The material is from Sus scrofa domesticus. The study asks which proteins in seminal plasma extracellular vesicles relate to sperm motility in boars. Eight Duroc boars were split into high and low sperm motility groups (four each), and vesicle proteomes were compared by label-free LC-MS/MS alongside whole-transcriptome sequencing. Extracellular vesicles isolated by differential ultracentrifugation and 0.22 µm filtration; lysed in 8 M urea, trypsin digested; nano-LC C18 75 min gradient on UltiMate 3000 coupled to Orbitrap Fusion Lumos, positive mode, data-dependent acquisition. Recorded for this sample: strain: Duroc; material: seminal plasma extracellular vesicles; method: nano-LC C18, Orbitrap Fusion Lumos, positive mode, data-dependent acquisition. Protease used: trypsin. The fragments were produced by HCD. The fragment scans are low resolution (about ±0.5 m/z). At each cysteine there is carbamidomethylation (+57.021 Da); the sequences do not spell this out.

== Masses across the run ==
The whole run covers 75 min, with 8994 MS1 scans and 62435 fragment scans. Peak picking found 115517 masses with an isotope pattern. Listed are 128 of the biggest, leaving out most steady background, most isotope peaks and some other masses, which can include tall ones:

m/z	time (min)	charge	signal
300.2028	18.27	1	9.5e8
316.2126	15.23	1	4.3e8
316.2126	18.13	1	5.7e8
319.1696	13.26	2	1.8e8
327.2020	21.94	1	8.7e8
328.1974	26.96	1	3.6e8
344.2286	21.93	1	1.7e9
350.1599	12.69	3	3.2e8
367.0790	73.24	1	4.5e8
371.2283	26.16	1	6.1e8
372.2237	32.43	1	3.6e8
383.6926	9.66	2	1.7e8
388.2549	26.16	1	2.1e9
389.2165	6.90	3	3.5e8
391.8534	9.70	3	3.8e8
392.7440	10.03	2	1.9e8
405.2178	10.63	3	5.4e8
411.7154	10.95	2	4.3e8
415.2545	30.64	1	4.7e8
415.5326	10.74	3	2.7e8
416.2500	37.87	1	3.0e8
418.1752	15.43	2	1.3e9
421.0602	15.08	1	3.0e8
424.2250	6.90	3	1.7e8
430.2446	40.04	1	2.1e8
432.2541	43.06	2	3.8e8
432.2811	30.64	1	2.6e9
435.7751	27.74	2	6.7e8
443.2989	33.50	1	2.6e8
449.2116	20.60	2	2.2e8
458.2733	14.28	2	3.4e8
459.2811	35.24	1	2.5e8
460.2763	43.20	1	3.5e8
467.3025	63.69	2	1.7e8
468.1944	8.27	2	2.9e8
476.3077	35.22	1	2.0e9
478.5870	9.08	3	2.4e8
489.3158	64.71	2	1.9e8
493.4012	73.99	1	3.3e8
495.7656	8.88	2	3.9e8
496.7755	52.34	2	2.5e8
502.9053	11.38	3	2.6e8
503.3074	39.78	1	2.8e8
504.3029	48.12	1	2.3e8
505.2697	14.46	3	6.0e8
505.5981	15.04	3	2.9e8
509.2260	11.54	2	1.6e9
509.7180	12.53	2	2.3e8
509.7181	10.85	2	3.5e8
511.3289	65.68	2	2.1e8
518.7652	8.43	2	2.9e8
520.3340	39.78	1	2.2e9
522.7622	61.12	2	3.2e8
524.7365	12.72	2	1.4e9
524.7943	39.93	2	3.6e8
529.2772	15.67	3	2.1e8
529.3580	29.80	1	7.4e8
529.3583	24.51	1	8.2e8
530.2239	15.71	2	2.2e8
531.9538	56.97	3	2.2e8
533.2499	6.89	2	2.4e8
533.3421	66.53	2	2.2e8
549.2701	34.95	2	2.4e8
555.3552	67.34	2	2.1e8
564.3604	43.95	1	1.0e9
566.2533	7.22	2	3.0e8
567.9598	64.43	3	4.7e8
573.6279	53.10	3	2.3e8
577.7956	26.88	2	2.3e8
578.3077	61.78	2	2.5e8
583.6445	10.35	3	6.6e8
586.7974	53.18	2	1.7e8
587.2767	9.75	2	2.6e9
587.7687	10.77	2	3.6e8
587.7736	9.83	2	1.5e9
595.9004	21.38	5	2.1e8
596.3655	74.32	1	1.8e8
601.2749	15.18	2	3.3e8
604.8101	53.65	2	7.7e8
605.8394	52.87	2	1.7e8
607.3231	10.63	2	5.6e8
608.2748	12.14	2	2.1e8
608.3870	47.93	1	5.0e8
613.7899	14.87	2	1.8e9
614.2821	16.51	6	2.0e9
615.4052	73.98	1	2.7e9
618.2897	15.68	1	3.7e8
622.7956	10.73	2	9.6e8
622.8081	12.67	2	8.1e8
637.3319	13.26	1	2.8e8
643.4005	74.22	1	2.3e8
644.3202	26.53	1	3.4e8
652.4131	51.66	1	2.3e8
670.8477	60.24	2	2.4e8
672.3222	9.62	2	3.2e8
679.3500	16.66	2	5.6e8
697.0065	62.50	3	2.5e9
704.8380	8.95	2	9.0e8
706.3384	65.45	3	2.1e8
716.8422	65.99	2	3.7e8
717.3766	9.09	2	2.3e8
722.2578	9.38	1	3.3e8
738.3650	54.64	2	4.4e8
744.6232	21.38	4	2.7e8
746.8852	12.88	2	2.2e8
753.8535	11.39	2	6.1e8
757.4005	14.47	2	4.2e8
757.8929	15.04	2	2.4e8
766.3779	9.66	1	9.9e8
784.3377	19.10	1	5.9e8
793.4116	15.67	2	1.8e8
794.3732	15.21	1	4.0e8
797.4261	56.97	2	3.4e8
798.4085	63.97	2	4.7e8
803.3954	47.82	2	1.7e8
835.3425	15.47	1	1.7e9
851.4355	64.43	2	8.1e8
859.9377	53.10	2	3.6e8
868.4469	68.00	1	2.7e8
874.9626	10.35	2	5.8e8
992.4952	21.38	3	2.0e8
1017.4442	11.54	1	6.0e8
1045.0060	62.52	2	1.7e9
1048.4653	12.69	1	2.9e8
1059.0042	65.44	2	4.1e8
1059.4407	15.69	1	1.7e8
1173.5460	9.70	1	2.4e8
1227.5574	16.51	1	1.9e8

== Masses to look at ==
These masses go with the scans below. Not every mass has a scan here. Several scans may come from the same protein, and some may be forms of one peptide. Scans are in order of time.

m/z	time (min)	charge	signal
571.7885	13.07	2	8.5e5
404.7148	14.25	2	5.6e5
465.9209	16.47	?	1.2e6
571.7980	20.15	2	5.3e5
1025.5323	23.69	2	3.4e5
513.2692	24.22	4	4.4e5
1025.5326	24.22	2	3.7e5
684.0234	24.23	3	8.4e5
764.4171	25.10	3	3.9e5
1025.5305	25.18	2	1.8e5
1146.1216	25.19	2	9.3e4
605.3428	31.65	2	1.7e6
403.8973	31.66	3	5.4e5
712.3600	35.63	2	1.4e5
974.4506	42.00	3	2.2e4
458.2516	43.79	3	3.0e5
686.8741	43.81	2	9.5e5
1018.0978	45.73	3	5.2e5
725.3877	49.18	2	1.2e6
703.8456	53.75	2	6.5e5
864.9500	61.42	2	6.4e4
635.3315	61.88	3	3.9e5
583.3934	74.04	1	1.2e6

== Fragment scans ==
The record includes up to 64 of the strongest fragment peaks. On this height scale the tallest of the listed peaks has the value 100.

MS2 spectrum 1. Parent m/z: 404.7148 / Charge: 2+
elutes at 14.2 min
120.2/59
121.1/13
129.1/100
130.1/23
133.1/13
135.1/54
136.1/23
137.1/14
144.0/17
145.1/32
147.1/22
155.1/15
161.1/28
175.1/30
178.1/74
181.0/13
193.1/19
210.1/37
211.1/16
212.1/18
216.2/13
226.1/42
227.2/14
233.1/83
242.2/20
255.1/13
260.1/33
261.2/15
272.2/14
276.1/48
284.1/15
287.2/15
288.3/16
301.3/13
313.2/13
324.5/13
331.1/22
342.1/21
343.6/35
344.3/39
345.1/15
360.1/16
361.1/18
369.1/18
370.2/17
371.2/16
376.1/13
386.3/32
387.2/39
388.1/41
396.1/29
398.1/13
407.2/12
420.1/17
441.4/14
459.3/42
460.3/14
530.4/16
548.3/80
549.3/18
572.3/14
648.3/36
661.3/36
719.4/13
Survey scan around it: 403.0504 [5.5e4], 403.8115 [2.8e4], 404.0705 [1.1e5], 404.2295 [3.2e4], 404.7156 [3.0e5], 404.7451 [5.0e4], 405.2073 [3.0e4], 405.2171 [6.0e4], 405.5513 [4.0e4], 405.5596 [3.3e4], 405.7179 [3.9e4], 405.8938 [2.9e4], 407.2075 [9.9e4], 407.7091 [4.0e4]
Best candidate: FLKSGDAA
Match confidence: 0.98
Protein: Eukaryotic translation elongation factor 1 alpha 1 (EEF1A1, A0A4X1TYQ5)
What each peak is: 161.1 -> y2, 233.1 -> a2, 276.1 -> y3, 420.1 -> y5, 548.3 -> y6, 549.3 -> y6 13C, 648.3 -> b6, 661.3 -> y7, 719.4 -> b7

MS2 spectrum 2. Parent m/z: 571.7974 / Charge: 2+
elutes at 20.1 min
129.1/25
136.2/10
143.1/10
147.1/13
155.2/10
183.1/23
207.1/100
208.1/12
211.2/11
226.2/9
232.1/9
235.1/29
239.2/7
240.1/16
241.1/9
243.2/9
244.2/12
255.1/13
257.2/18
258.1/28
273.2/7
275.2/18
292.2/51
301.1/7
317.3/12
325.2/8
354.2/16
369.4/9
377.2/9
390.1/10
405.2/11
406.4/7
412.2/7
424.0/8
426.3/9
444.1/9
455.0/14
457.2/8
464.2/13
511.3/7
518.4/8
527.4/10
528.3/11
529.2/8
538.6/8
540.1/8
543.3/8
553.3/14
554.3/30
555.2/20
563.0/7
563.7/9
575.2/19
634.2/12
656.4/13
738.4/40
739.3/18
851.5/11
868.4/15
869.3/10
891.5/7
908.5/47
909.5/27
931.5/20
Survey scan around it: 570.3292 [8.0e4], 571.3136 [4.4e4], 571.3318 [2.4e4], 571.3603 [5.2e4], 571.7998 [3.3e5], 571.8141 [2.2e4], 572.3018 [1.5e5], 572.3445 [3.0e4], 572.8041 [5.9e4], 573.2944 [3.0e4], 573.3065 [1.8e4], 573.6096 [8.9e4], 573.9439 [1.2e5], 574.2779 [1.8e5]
Best candidate: SFGLYGKDQK
Match confidence: 0.99
Protein: Glutathione S-transferase P (LOC100739163, A0A5G2QMB0)
What each peak is: 129.1 -> y1-H2O, 136.2 -> imm(Y), 147.1 -> y1, 207.1 -> a2, 235.1 -> b2, 257.2 -> y2-H2O, 275.2 -> y2, 292.2 -> b3, 377.2 -> a4 or b7^2, 390.1 -> y3, 405.2 -> b4, 518.4 -> y4, 528.3 -> y9^2, 563.0 -> precursor-H2O^2, 575.2 -> y5, 738.4 -> y6, 739.3 -> y6 13C, 851.5 -> y7, 868.4 -> b8, 869.3 -> b8 13C, 891.5 -> y8-NH3, 908.5 -> y8, 909.5 -> y8 13C

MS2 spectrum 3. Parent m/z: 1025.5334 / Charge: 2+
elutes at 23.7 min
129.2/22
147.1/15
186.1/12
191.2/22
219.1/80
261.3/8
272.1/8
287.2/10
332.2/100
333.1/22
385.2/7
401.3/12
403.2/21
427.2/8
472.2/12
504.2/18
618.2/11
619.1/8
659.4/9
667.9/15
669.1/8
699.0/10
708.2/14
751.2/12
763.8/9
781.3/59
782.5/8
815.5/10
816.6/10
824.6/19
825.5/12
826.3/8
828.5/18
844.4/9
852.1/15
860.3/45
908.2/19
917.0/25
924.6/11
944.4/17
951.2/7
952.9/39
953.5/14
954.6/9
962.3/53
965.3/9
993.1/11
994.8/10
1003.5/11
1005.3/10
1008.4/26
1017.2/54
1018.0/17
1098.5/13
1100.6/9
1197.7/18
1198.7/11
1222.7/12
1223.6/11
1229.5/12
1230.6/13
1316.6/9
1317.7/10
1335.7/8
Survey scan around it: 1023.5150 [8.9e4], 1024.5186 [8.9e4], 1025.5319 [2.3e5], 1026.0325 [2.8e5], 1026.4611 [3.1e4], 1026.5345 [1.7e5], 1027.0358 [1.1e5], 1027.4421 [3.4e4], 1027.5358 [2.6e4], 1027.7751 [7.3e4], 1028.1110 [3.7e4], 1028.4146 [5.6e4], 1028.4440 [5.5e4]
Best candidate: AFLASPEHVNRPINGN(+0.98)GKQ
Match confidence: 0.45
Other possibilities: AFLASPEHVNRPINGNGKQ(+0.98) - 0.15; anything else - 0.40
Localization is not certain.
Protein: Glutathione S-transferase P (LOC100739163, A0A5G2QMB0), if the peptide is right
What each peak is, taking the likeliest candidate: 147.1 -> y1, 191.2 -> a2, 219.1 -> b2, 332.2 -> y3 or b3, 385.2 -> b4-H2O, 403.2 -> b4, 472.2 -> b5-H2O, 504.2 -> y5, 618.2 -> y6, 667.9 -> y12^2, 781.3 -> y14^2, 824.6 -> y15^2, 828.5 -> y8, 860.3 -> y16^2 or b16^2, 952.9 -> b18^2, 1098.5 -> y10, 1197.7 -> y11, 1198.7 -> y11 13C, 1222.7 -> b11, 1223.6 -> b11 13C

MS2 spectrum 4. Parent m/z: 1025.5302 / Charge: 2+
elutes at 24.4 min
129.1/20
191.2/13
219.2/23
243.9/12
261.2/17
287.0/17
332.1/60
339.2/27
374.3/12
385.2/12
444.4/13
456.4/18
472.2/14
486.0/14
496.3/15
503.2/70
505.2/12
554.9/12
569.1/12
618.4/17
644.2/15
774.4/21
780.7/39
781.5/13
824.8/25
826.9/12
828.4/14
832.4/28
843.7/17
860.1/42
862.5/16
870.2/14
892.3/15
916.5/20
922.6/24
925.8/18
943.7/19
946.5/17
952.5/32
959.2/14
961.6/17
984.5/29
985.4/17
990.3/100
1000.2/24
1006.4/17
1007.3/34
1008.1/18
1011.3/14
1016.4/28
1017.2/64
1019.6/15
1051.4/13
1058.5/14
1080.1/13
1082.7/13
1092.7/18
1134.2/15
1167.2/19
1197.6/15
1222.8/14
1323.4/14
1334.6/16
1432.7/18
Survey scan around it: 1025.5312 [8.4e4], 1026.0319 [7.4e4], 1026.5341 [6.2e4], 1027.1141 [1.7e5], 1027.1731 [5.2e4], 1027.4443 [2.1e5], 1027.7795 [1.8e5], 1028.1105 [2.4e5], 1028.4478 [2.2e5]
Best candidate: AFLASPEHVNRPIN(+0.98)GNGKQ
Match confidence: 0.95
Protein: Glutathione S-transferase P (LOC100739163, A0A5G2QMB0)
What each peak is: 191.2 -> a2, 219.2 -> b2, 332.1 -> y3 or b3, 385.2 -> b4-H2O, 472.2 -> b5-H2O, 503.2 -> y5, 774.4 -> b14^2, 780.7 -> y14^2, 828.4 -> y8, 860.1 -> y16^2 or b16^2, 916.5 -> y17^2, 952.5 -> b9, 984.5 -> y9, 985.4 -> y9 13C, 990.3 -> y18^2, 1016.4 -> precursor-H2O^2, 1197.6 -> y11, 1334.6 -> y12, 1432.7 -> b13

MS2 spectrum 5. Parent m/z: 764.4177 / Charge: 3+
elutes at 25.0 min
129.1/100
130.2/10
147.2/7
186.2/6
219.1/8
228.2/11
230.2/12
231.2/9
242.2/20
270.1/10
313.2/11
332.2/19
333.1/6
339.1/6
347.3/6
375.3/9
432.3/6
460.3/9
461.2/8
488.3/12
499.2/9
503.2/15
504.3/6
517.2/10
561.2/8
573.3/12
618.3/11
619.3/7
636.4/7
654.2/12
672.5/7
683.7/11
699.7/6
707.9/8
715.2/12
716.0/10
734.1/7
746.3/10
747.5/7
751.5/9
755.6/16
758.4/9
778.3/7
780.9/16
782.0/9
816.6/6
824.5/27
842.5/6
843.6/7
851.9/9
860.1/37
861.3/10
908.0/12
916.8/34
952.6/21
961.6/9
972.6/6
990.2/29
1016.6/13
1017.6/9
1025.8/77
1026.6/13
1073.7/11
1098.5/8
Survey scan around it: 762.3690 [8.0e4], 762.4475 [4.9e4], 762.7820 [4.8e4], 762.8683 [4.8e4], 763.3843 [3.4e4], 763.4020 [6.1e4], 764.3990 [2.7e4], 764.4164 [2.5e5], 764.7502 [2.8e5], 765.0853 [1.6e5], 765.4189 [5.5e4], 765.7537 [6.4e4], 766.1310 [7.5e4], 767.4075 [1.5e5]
Against scan 4, this peptide measures about 241.19 Da heavier. Shared peaks include that scan's y5, y17^2 and y18^2. Shifted by that mass: scan 4's b2 to 460.3 (b4 here).
Best candidate: IKAFLASPEHVNRPIN(+0.98)GNGKQ
Match confidence: 0.60
Other possibilities: IKAFLASPEHVNRPINGN(+0.98)GKQ - 0.35
Localization is not certain.
Protein: Glutathione S-transferase P (LOC100739163, A0A5G2QMB0)
What each peak is, taking the likeliest candidate: 129.1 -> y1-H2O, 147.2 -> y1, 242.2 -> b2, 313.2 -> b3, 332.2 -> y3, 432.3 -> a4, 460.3 -> b4, 503.2 -> y5, 504.3 -> y5 13C, 573.3 -> b5, 618.3 -> y6, 654.2 -> b12^2 or b18^3, 758.4 -> precursor-H2O^3, 780.9 -> y14^2 or b14^2, 824.5 -> y15^2, 860.1 -> y16^2, 916.8 -> y17^2, 990.2 -> y18^2, 1016.6 -> y19-H2O^2, 1025.8 -> y19^2, 1098.5 -> y10

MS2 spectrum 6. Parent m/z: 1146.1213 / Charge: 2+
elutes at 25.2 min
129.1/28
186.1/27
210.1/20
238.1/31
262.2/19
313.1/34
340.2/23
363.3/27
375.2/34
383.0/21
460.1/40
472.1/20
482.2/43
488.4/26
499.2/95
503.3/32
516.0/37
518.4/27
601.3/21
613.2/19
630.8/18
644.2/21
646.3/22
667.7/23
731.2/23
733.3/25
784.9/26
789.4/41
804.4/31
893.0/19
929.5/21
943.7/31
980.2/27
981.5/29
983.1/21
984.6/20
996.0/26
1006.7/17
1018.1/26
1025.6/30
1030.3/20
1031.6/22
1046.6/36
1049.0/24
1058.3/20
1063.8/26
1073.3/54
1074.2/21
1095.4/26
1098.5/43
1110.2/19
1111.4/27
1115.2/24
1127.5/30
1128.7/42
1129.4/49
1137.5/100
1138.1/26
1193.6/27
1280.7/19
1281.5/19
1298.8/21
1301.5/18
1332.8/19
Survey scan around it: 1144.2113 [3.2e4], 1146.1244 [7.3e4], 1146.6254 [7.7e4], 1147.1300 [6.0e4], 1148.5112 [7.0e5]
Against scan 4, the neutral mass is about 241.18 Da heavier. The peaks in common include scan 4's y5 and y9. Shifted by that mass: scan 4's b2 to 460.1 (b4 here), b9 to 1193.6 (b11 here).
Best candidate: IKAFLASPEHVNRPIN(+0.98)GNGKQ
Match confidence: 0.65
Other possibilities: IKAFLASPEHVN(+0.98)RPINGNGKQ - 0.20; IKAFLASPEHVNRPINGN(+0.98)GKQ - 0.10
Localization is not certain.
Protein: Glutathione S-transferase P (LOC100739163, A0A5G2QMB0)
What each peak is, taking the likeliest candidate: 129.1 -> y1-H2O, 313.1 -> b3, 460.1 -> b4, 503.3 -> y5, 644.2 -> b6, 731.2 -> y7 or b7, 929.5 -> a9, 984.6 -> y9, 1025.6 -> y19^2, 1073.3 -> b20^2, 1098.5 -> y10, 1137.5 -> precursor-H2O^2, 1193.6 -> b11

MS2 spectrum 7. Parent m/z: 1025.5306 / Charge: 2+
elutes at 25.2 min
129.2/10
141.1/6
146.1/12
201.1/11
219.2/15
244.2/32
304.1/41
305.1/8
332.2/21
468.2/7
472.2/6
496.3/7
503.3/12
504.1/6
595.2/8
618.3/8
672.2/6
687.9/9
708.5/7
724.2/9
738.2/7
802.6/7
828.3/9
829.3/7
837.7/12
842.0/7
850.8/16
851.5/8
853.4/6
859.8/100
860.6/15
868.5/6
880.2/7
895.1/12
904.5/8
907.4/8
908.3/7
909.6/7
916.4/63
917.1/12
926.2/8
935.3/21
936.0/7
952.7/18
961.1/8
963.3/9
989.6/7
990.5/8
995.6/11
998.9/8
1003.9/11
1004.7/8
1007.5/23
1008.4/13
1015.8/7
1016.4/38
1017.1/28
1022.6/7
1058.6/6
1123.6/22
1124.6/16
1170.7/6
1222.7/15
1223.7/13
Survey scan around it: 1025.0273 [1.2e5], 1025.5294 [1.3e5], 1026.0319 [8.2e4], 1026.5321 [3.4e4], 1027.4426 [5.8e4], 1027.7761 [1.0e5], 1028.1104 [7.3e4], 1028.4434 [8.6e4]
Same precursor as scan 4. A modification may sit on another residue here, which would move the fragments between the two sites. The peaks in common include that scan's b2, y8 and y17^2.
Best candidate: AFLASPEHVNRPINGN(+0.98)GKQ
Match confidence: 0.50
Other possibilities: AFLASPEHVNRPIN(+0.98)GNGKQ - 0.30; AFLASPEHVNRPINGNGKQ(+0.98) - 0.10
Localization is not certain.
Protein: Glutathione S-transferase P (LOC100739163, A0A5G2QMB0)
What each peak is, taking the likeliest candidate: 129.2 -> y1-H2O, 201.1 -> b2-H2O, 219.2 -> b2, 304.1 -> a3, 332.2 -> y3 or b3, 472.2 -> b5-H2O, 618.3 -> y6, 802.6 -> b15^2, 828.3 -> y8, 853.4 -> b8, 859.8 -> y16^2 or b16^2, 916.4 -> y17^2, 952.7 -> b9 or b18^2, 1016.4 -> precursor-H2O^2, 1222.7 -> b11, 1223.7 -> b11 13C

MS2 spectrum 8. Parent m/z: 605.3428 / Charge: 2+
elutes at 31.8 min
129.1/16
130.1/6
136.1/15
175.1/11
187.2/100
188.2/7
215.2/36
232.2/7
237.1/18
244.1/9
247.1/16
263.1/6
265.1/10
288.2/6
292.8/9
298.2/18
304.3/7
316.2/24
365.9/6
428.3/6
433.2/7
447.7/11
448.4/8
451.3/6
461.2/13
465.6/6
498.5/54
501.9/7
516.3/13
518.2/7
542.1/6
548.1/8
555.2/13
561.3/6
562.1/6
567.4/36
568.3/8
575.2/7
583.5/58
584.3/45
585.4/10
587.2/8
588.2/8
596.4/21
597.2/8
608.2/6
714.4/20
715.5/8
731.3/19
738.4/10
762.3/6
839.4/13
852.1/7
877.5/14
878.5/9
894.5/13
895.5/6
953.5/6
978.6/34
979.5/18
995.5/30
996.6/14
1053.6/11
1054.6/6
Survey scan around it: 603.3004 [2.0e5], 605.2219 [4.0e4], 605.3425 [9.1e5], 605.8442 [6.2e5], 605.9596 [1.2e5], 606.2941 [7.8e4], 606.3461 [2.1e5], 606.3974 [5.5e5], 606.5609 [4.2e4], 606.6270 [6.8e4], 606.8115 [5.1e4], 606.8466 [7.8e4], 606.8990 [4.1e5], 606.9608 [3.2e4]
Best candidate: TITYFPVRGR
Match confidence: 0.99
Protein: Glutathione S-transferase P (LOC100739163, A0A5G2QMB0)
What each peak is: 136.1 -> imm(Y), 175.1 -> y1, 187.2 -> a2, 215.2 -> b2, 232.2 -> y2, 288.2 -> a3, 292.8 -> y5^2, 298.2 -> b3-H2O, 316.2 -> b3, 447.7 -> y7^2, 451.3 -> a4, 461.2 -> b4-H2O, 498.5 -> y8^2, 518.2 -> b9^2, 584.3 -> y5, 585.4 -> y5 13C, 596.4 -> precursor-H2O^2, 714.4 -> y6-NH3, 715.5 -> y6-NH3 13C, 731.3 -> y6, 877.5 -> y7-NH3, 878.5 -> y7-NH3 13C, 894.5 -> y7, 895.5 -> y7 13C, 978.6 -> b8, 979.5 -> b8 13C, 995.5 -> y8, 996.6 -> y8 13C

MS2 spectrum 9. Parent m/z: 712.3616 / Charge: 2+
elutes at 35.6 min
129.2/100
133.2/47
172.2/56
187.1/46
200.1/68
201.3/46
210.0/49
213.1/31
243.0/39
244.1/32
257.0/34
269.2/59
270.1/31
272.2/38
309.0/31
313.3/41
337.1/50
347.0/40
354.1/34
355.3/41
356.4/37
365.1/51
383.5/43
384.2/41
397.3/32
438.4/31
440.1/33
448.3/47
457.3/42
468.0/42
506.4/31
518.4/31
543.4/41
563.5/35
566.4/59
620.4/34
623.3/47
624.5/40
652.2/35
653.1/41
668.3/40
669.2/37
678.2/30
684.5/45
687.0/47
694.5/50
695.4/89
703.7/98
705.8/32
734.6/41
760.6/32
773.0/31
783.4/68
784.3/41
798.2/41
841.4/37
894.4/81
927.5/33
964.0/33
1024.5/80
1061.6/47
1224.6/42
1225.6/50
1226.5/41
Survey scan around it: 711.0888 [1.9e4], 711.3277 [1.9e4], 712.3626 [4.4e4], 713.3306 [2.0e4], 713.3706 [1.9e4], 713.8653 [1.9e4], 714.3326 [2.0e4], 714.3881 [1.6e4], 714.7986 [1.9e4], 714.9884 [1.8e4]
Best candidate: QASLLQYGDTAEK
Match confidence: 0.99
Protein: Solute carrier family 46 member 2 (A0A8D0ZDB4)
What each peak is: 172.2 -> a2, 200.1 -> b2, 269.2 -> b3-H2O, 448.3 -> y4, 620.4 -> y6, 703.7 -> precursor-H2O^2, 783.4 -> y7, 784.3 -> y7 13C, 1024.5 -> y9, 1224.6 -> y11

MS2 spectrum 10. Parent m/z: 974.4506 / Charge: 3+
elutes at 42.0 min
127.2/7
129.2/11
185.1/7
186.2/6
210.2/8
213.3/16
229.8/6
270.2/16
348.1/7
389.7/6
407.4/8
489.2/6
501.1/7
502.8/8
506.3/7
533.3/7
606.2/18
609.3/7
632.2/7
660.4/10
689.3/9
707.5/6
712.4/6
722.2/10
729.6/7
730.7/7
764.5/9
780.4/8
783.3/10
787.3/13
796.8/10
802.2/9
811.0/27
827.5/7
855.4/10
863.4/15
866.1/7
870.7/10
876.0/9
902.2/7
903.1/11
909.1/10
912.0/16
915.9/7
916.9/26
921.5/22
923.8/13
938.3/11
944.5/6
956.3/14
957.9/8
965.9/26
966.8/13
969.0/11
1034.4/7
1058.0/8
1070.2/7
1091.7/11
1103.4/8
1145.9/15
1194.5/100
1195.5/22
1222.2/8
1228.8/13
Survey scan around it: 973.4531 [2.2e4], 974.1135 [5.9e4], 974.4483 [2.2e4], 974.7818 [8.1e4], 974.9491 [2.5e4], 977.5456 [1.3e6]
Best candidate: TGPDYPGSLAEPDYPGSQRNPDYPGNR as its M+1 isotope
Match confidence: 0.65
Other possibilities: anything else - 0.35
Protein: Transmembrane channel-like protein (TMC5, A0A8D0YRW2), if the peptide is right
What each peak is: 606.2 -> y5, 729.6 -> y13^2, 811.0 -> y14^2, 916.9 -> b18^2 or y16^2, 921.5 -> y25^3, 1091.7 -> b21-H2O^2, 1145.9 -> y21^2, 1194.5 -> y22^2

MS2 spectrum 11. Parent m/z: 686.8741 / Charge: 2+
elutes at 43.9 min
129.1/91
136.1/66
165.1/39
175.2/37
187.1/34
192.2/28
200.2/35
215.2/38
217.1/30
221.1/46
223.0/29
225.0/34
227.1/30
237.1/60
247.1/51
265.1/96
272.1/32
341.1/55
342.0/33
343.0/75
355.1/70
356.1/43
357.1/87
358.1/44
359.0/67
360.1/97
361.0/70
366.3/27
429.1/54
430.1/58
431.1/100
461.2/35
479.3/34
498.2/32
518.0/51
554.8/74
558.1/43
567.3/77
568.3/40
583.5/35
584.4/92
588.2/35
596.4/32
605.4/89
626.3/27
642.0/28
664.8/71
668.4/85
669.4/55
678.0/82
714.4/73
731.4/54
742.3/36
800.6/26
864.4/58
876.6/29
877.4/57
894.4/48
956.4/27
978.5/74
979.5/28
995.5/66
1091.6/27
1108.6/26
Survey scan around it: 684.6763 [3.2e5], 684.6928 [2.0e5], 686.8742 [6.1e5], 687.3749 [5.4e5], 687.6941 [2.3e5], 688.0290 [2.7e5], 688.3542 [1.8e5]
Compared with scan 8, the neutral mass is about 163.06 Da heavier. Recurring here: scan 8's y1, y5, y6, y7 and y8. Shifted by that mass: that scan's b3 to 479.3 (b4 here).
Best candidate: YTITYFPVRGR
Match confidence: 0.99
Protein: Glutathione S-transferase P (LOC100739163, A0A5G2QMB0)
What each peak is: 175.2 -> y1, 237.1 -> a2, 247.1 -> b2-H2O, 265.1 -> b2, 366.3 -> y6^2, 461.2 -> b4-H2O, 479.3 -> b4, 554.8 -> y9^2, 584.4 -> y5, 605.4 -> y10^2, 642.0 -> b5, 678.0 -> precursor-H2O^2, 731.4 -> y6, 894.4 -> y7, 995.5 -> y8, 1091.6 -> y9-NH3, 1108.6 -> y9

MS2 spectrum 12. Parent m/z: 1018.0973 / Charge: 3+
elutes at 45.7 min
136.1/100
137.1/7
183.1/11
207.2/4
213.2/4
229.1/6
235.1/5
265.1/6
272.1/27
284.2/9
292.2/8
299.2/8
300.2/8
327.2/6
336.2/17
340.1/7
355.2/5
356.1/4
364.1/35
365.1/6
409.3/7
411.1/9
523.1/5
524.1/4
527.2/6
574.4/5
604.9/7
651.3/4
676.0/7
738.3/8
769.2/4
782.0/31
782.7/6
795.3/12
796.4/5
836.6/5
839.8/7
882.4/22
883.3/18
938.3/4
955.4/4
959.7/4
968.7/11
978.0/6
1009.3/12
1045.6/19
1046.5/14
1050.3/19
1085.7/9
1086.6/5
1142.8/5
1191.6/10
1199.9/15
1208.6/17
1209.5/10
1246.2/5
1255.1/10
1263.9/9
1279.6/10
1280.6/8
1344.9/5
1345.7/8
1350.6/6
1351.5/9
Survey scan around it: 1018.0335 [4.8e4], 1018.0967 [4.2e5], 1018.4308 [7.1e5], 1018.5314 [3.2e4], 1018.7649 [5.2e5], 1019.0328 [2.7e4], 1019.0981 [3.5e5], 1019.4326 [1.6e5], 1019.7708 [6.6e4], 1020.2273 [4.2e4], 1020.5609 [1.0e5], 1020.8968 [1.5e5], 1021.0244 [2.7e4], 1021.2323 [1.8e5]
Best candidate: (+42.01)-SAYYQNNAYEEDPDAAYYSGSQNHPR
Match confidence: 0.99
Protein: Transmembrane channel-like protein (TMC5, A0A8D0YRW2)
What each peak is: 136.1 -> imm(Y), 183.1 -> b2-H2O, 272.1 -> y2, 336.2 -> a3, 364.1 -> b3, 365.1 -> b3 13C, 409.3 -> y3, 527.2 -> b4, 604.9 -> y10^2, 651.3 -> y5, 676.0 -> y12^2, 738.3 -> y6, 769.2 -> b6, 782.0 -> y14^2, 795.3 -> y7, 796.4 -> y7 13C, 839.8 -> y15^2, 882.4 -> y8, 968.7 -> y17^2, 1045.6 -> y9, 1046.5 -> y9 13C, 1050.3 -> y18^2, 1085.7 -> y19^2 or b18^2, 1199.9 -> y21^2, 1208.6 -> y10, 1209.5 -> y10 13C, 1263.9 -> y22^2, 1279.6 -> y11, 1280.6 -> y11 13C, 1350.6 -> y12

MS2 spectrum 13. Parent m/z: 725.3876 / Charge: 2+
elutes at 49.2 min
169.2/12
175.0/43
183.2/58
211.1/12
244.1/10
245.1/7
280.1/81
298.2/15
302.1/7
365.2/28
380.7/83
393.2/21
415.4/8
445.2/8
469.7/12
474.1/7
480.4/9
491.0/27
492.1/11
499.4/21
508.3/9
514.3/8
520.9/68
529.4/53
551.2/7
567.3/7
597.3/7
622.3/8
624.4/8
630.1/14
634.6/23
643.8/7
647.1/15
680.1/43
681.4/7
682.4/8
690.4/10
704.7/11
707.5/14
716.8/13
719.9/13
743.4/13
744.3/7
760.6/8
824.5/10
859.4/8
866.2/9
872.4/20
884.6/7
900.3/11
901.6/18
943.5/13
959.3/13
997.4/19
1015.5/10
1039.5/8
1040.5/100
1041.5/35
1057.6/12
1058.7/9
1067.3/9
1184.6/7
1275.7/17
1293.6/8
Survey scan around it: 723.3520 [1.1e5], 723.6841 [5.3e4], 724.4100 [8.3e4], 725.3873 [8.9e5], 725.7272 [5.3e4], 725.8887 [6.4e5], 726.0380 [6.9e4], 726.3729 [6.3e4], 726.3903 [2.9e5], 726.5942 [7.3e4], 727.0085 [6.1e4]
Best candidate: (-17.03)-QAPIPAELRGVCR
Match confidence: 0.99
Protein: Chloride intracellular channel protein 3 (CLIC3, A0A287A988)
What each peak is: 175.0 -> y1, 183.2 -> b2, 280.1 -> b3, 365.2 -> a4, 380.7 -> y6^2, 393.2 -> b4, 445.2 -> y7^2, 474.1 -> y4-NH3, 491.0 -> y4, 492.1 -> y4 13C, 529.4 -> y9^2, 634.6 -> y11^2, 647.1 -> y5, 690.4 -> b7, 743.4 -> y6-NH3, 744.3 -> y6-NH3 13C, 760.6 -> y6, 872.4 -> y7-NH3, 943.5 -> y8-NH3, 959.3 -> b9, 1039.5 -> y9-H2O, 1057.6 -> y9, 1058.7 -> y9 13C, 1275.7 -> b12

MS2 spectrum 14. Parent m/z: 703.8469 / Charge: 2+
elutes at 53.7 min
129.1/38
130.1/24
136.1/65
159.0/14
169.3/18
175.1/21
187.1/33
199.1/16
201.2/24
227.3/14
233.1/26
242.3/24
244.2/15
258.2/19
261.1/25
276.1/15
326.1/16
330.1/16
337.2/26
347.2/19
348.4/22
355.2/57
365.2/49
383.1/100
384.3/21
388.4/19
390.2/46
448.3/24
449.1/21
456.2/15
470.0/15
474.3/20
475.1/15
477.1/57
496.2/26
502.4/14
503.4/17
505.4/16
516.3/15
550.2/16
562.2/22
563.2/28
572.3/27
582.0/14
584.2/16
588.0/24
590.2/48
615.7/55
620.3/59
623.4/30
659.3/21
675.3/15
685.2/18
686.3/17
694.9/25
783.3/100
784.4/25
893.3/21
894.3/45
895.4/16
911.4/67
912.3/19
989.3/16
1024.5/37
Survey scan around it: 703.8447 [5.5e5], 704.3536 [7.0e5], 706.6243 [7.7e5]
Against scan 9, the neutral mass is about 17.03 Da lighter. Shared peaks include that scan's y4, y6, y7 and y9.
Best candidate: (-17.03)-QASLLQYGDTAEK
Match confidence: 0.99
Protein: Solute carrier family 46 member 2 (A0A8D0ZDB4)
What each peak is: 129.1 -> y1-H2O, 136.1 -> imm(Y), 276.1 -> y2, 330.1 -> y3-NH3, 347.2 -> y3, 355.2 -> a4, 365.2 -> b4-H2O, 383.1 -> b4, 448.3 -> y4, 456.2 -> y8^2, 496.2 -> b5, 563.2 -> y5, 620.3 -> y6, 694.9 -> precursor-H2O^2, 783.3 -> y7, 784.4 -> y7 13C, 911.4 -> y8, 912.3 -> y8 13C, 1024.5 -> y9

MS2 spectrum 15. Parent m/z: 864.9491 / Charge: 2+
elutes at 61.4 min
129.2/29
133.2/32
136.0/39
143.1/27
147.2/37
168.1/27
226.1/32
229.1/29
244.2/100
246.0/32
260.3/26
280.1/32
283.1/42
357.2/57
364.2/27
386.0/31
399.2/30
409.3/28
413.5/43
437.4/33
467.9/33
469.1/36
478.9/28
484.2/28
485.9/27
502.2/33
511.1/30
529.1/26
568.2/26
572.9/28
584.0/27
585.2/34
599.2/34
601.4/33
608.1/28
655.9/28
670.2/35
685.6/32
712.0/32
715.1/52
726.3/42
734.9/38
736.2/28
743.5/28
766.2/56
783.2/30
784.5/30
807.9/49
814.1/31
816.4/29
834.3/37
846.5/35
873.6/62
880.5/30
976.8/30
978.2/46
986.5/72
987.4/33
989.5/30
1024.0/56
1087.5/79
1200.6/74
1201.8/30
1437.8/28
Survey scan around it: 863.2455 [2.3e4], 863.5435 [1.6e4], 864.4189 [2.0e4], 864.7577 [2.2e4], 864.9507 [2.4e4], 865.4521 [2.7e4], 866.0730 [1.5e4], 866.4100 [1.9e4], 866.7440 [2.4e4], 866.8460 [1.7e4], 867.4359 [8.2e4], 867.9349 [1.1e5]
Best candidate: LDGDQLTLADCGLLPK
Match confidence: 0.99
Protein: Chloride intracellular channel protein 3 (CLIC3, A0A287A988)
What each peak is: 129.2 -> y1-H2O, 147.2 -> y1, 226.1 -> y2-H2O, 229.1 -> b2, 244.2 -> y2, 357.2 -> y3, 437.4 -> y8^2, 511.1 -> b5-H2O, 529.1 -> b5, 655.9 -> y12-H2O^2, 726.3 -> b7-NH3, 743.5 -> b7, 873.6 -> y8, 986.5 -> y9, 987.4 -> y9 13C, 1087.5 -> y10, 1200.6 -> y11, 1201.8 -> y11 13C

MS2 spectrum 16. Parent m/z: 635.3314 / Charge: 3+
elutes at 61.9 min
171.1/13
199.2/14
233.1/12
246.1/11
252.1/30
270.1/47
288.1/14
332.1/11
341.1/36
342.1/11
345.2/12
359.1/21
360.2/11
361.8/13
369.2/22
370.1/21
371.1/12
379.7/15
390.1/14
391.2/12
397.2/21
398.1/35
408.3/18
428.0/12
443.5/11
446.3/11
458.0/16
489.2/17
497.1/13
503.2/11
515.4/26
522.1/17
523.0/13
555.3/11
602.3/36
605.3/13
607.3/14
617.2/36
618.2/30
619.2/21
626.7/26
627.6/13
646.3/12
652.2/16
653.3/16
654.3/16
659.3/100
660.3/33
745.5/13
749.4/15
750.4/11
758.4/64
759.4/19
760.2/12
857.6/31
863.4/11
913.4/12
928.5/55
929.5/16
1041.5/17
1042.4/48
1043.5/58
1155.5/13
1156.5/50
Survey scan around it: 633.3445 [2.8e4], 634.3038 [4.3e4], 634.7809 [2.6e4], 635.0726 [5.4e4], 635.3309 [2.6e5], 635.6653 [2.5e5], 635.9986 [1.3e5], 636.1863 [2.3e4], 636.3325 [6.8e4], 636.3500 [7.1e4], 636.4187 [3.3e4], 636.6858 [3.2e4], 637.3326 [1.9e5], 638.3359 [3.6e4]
Best candidate: (+42.01)-ASSASSTADGVAVVGSGLIGR
Match confidence: 0.99
Protein: Lambda-crystallin homolog (CRYL1, Q8SQ26)
What each peak is: 270.1 -> b3-H2O, 288.1 -> b3, 341.1 -> b4-H2O, 345.2 -> y3, 359.1 -> b4, 379.7 -> y8^2, 446.3 -> b5, 489.2 -> b11^2, 515.4 -> y5 or b12-H2O^2, 602.3 -> y6, 659.3 -> y7, 660.3 -> y7 13C, 758.4 -> y8, 759.4 -> y8 13C, 857.6 -> y9, 928.5 -> y10, 929.5 -> y10 13C

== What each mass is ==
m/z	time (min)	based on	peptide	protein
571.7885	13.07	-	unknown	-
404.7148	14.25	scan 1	FLKSGDAA	EEF1A1
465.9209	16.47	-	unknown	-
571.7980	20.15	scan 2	SFGLYGKDQK	Glutathione S-transferase P (A0A5G2QMB0)
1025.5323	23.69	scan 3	AFLASPEHVNRPINGN(+0.98)GKQ (only a guess)	Glutathione S-transferase P (A0A5G2QMB0), if the peptide is right
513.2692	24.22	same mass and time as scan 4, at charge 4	AFLASPEHVNRPIN(+0.98)GNGKQ	Glutathione S-transferase P (A0A5G2QMB0)
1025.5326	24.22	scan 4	AFLASPEHVNRPIN(+0.98)GNGKQ	Glutathione S-transferase P (A0A5G2QMB0)
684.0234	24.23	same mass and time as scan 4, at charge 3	AFLASPEHVNRPIN(+0.98)GNGKQ	Glutathione S-transferase P (A0A5G2QMB0)
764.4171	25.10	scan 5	IKAFLASPEHVNRPIN(+0.98)GNGKQ (site uncertain)	Glutathione S-transferase P (A0A5G2QMB0)
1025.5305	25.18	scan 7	AFLASPEHVNRPINGN(+0.98)GKQ (site uncertain)	Glutathione S-transferase P (A0A5G2QMB0)
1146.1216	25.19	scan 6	IKAFLASPEHVNRPIN(+0.98)GNGKQ (site uncertain)	Glutathione S-transferase P (A0A5G2QMB0)
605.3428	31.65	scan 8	TITYFPVRGR	Glutathione S-transferase P (A0A5G2QMB0)
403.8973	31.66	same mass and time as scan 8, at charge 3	TITYFPVRGR	Glutathione S-transferase P (A0A5G2QMB0)
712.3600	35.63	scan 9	QASLLQYGDTAEK	Solute carrier family 46 member 2 (A0A8D0ZDB4)
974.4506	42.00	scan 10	TGPDYPGSLAEPDYPGSQRNPDYPGNR as its M+1 isotope (uncertain)	TMC5, if the peptide is right
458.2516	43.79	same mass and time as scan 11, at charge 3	YTITYFPVRGR	Glutathione S-transferase P (A0A5G2QMB0)
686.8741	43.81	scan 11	YTITYFPVRGR	Glutathione S-transferase P (A0A5G2QMB0)
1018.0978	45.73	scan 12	(+42.01)-SAYYQNNAYEEDPDAAYYSGSQNHPR	TMC5
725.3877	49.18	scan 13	(-17.03)-QAPIPAELRGVCR	CLIC3
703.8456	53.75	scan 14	(-17.03)-QASLLQYGDTAEK	Solute carrier family 46 member 2 (A0A8D0ZDB4)
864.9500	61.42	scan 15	LDGDQLTLADCGLLPK	CLIC3
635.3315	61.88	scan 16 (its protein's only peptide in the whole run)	(+42.01)-ASSASSTADGVAVVGSGLIGR	CRYL1 (rests on one peptide)
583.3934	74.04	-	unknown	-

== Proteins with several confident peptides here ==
- Scans 2, 4, 5, 6, 7, 8 and 11: 5 peptides of Glutathione S-transferase P (LOC100739163, A0A5G2QMB0). These scans cover residues 4-14, 74-83 and 188-208 of its 286 residues. Scan 3 may belong here too.
- Scans 13 and 15: 2 peptides of Chloride intracellular channel protein 3 (CLIC3, A0A287A988). These scans cover residues 165-180 and 193-205 of its 237 residues.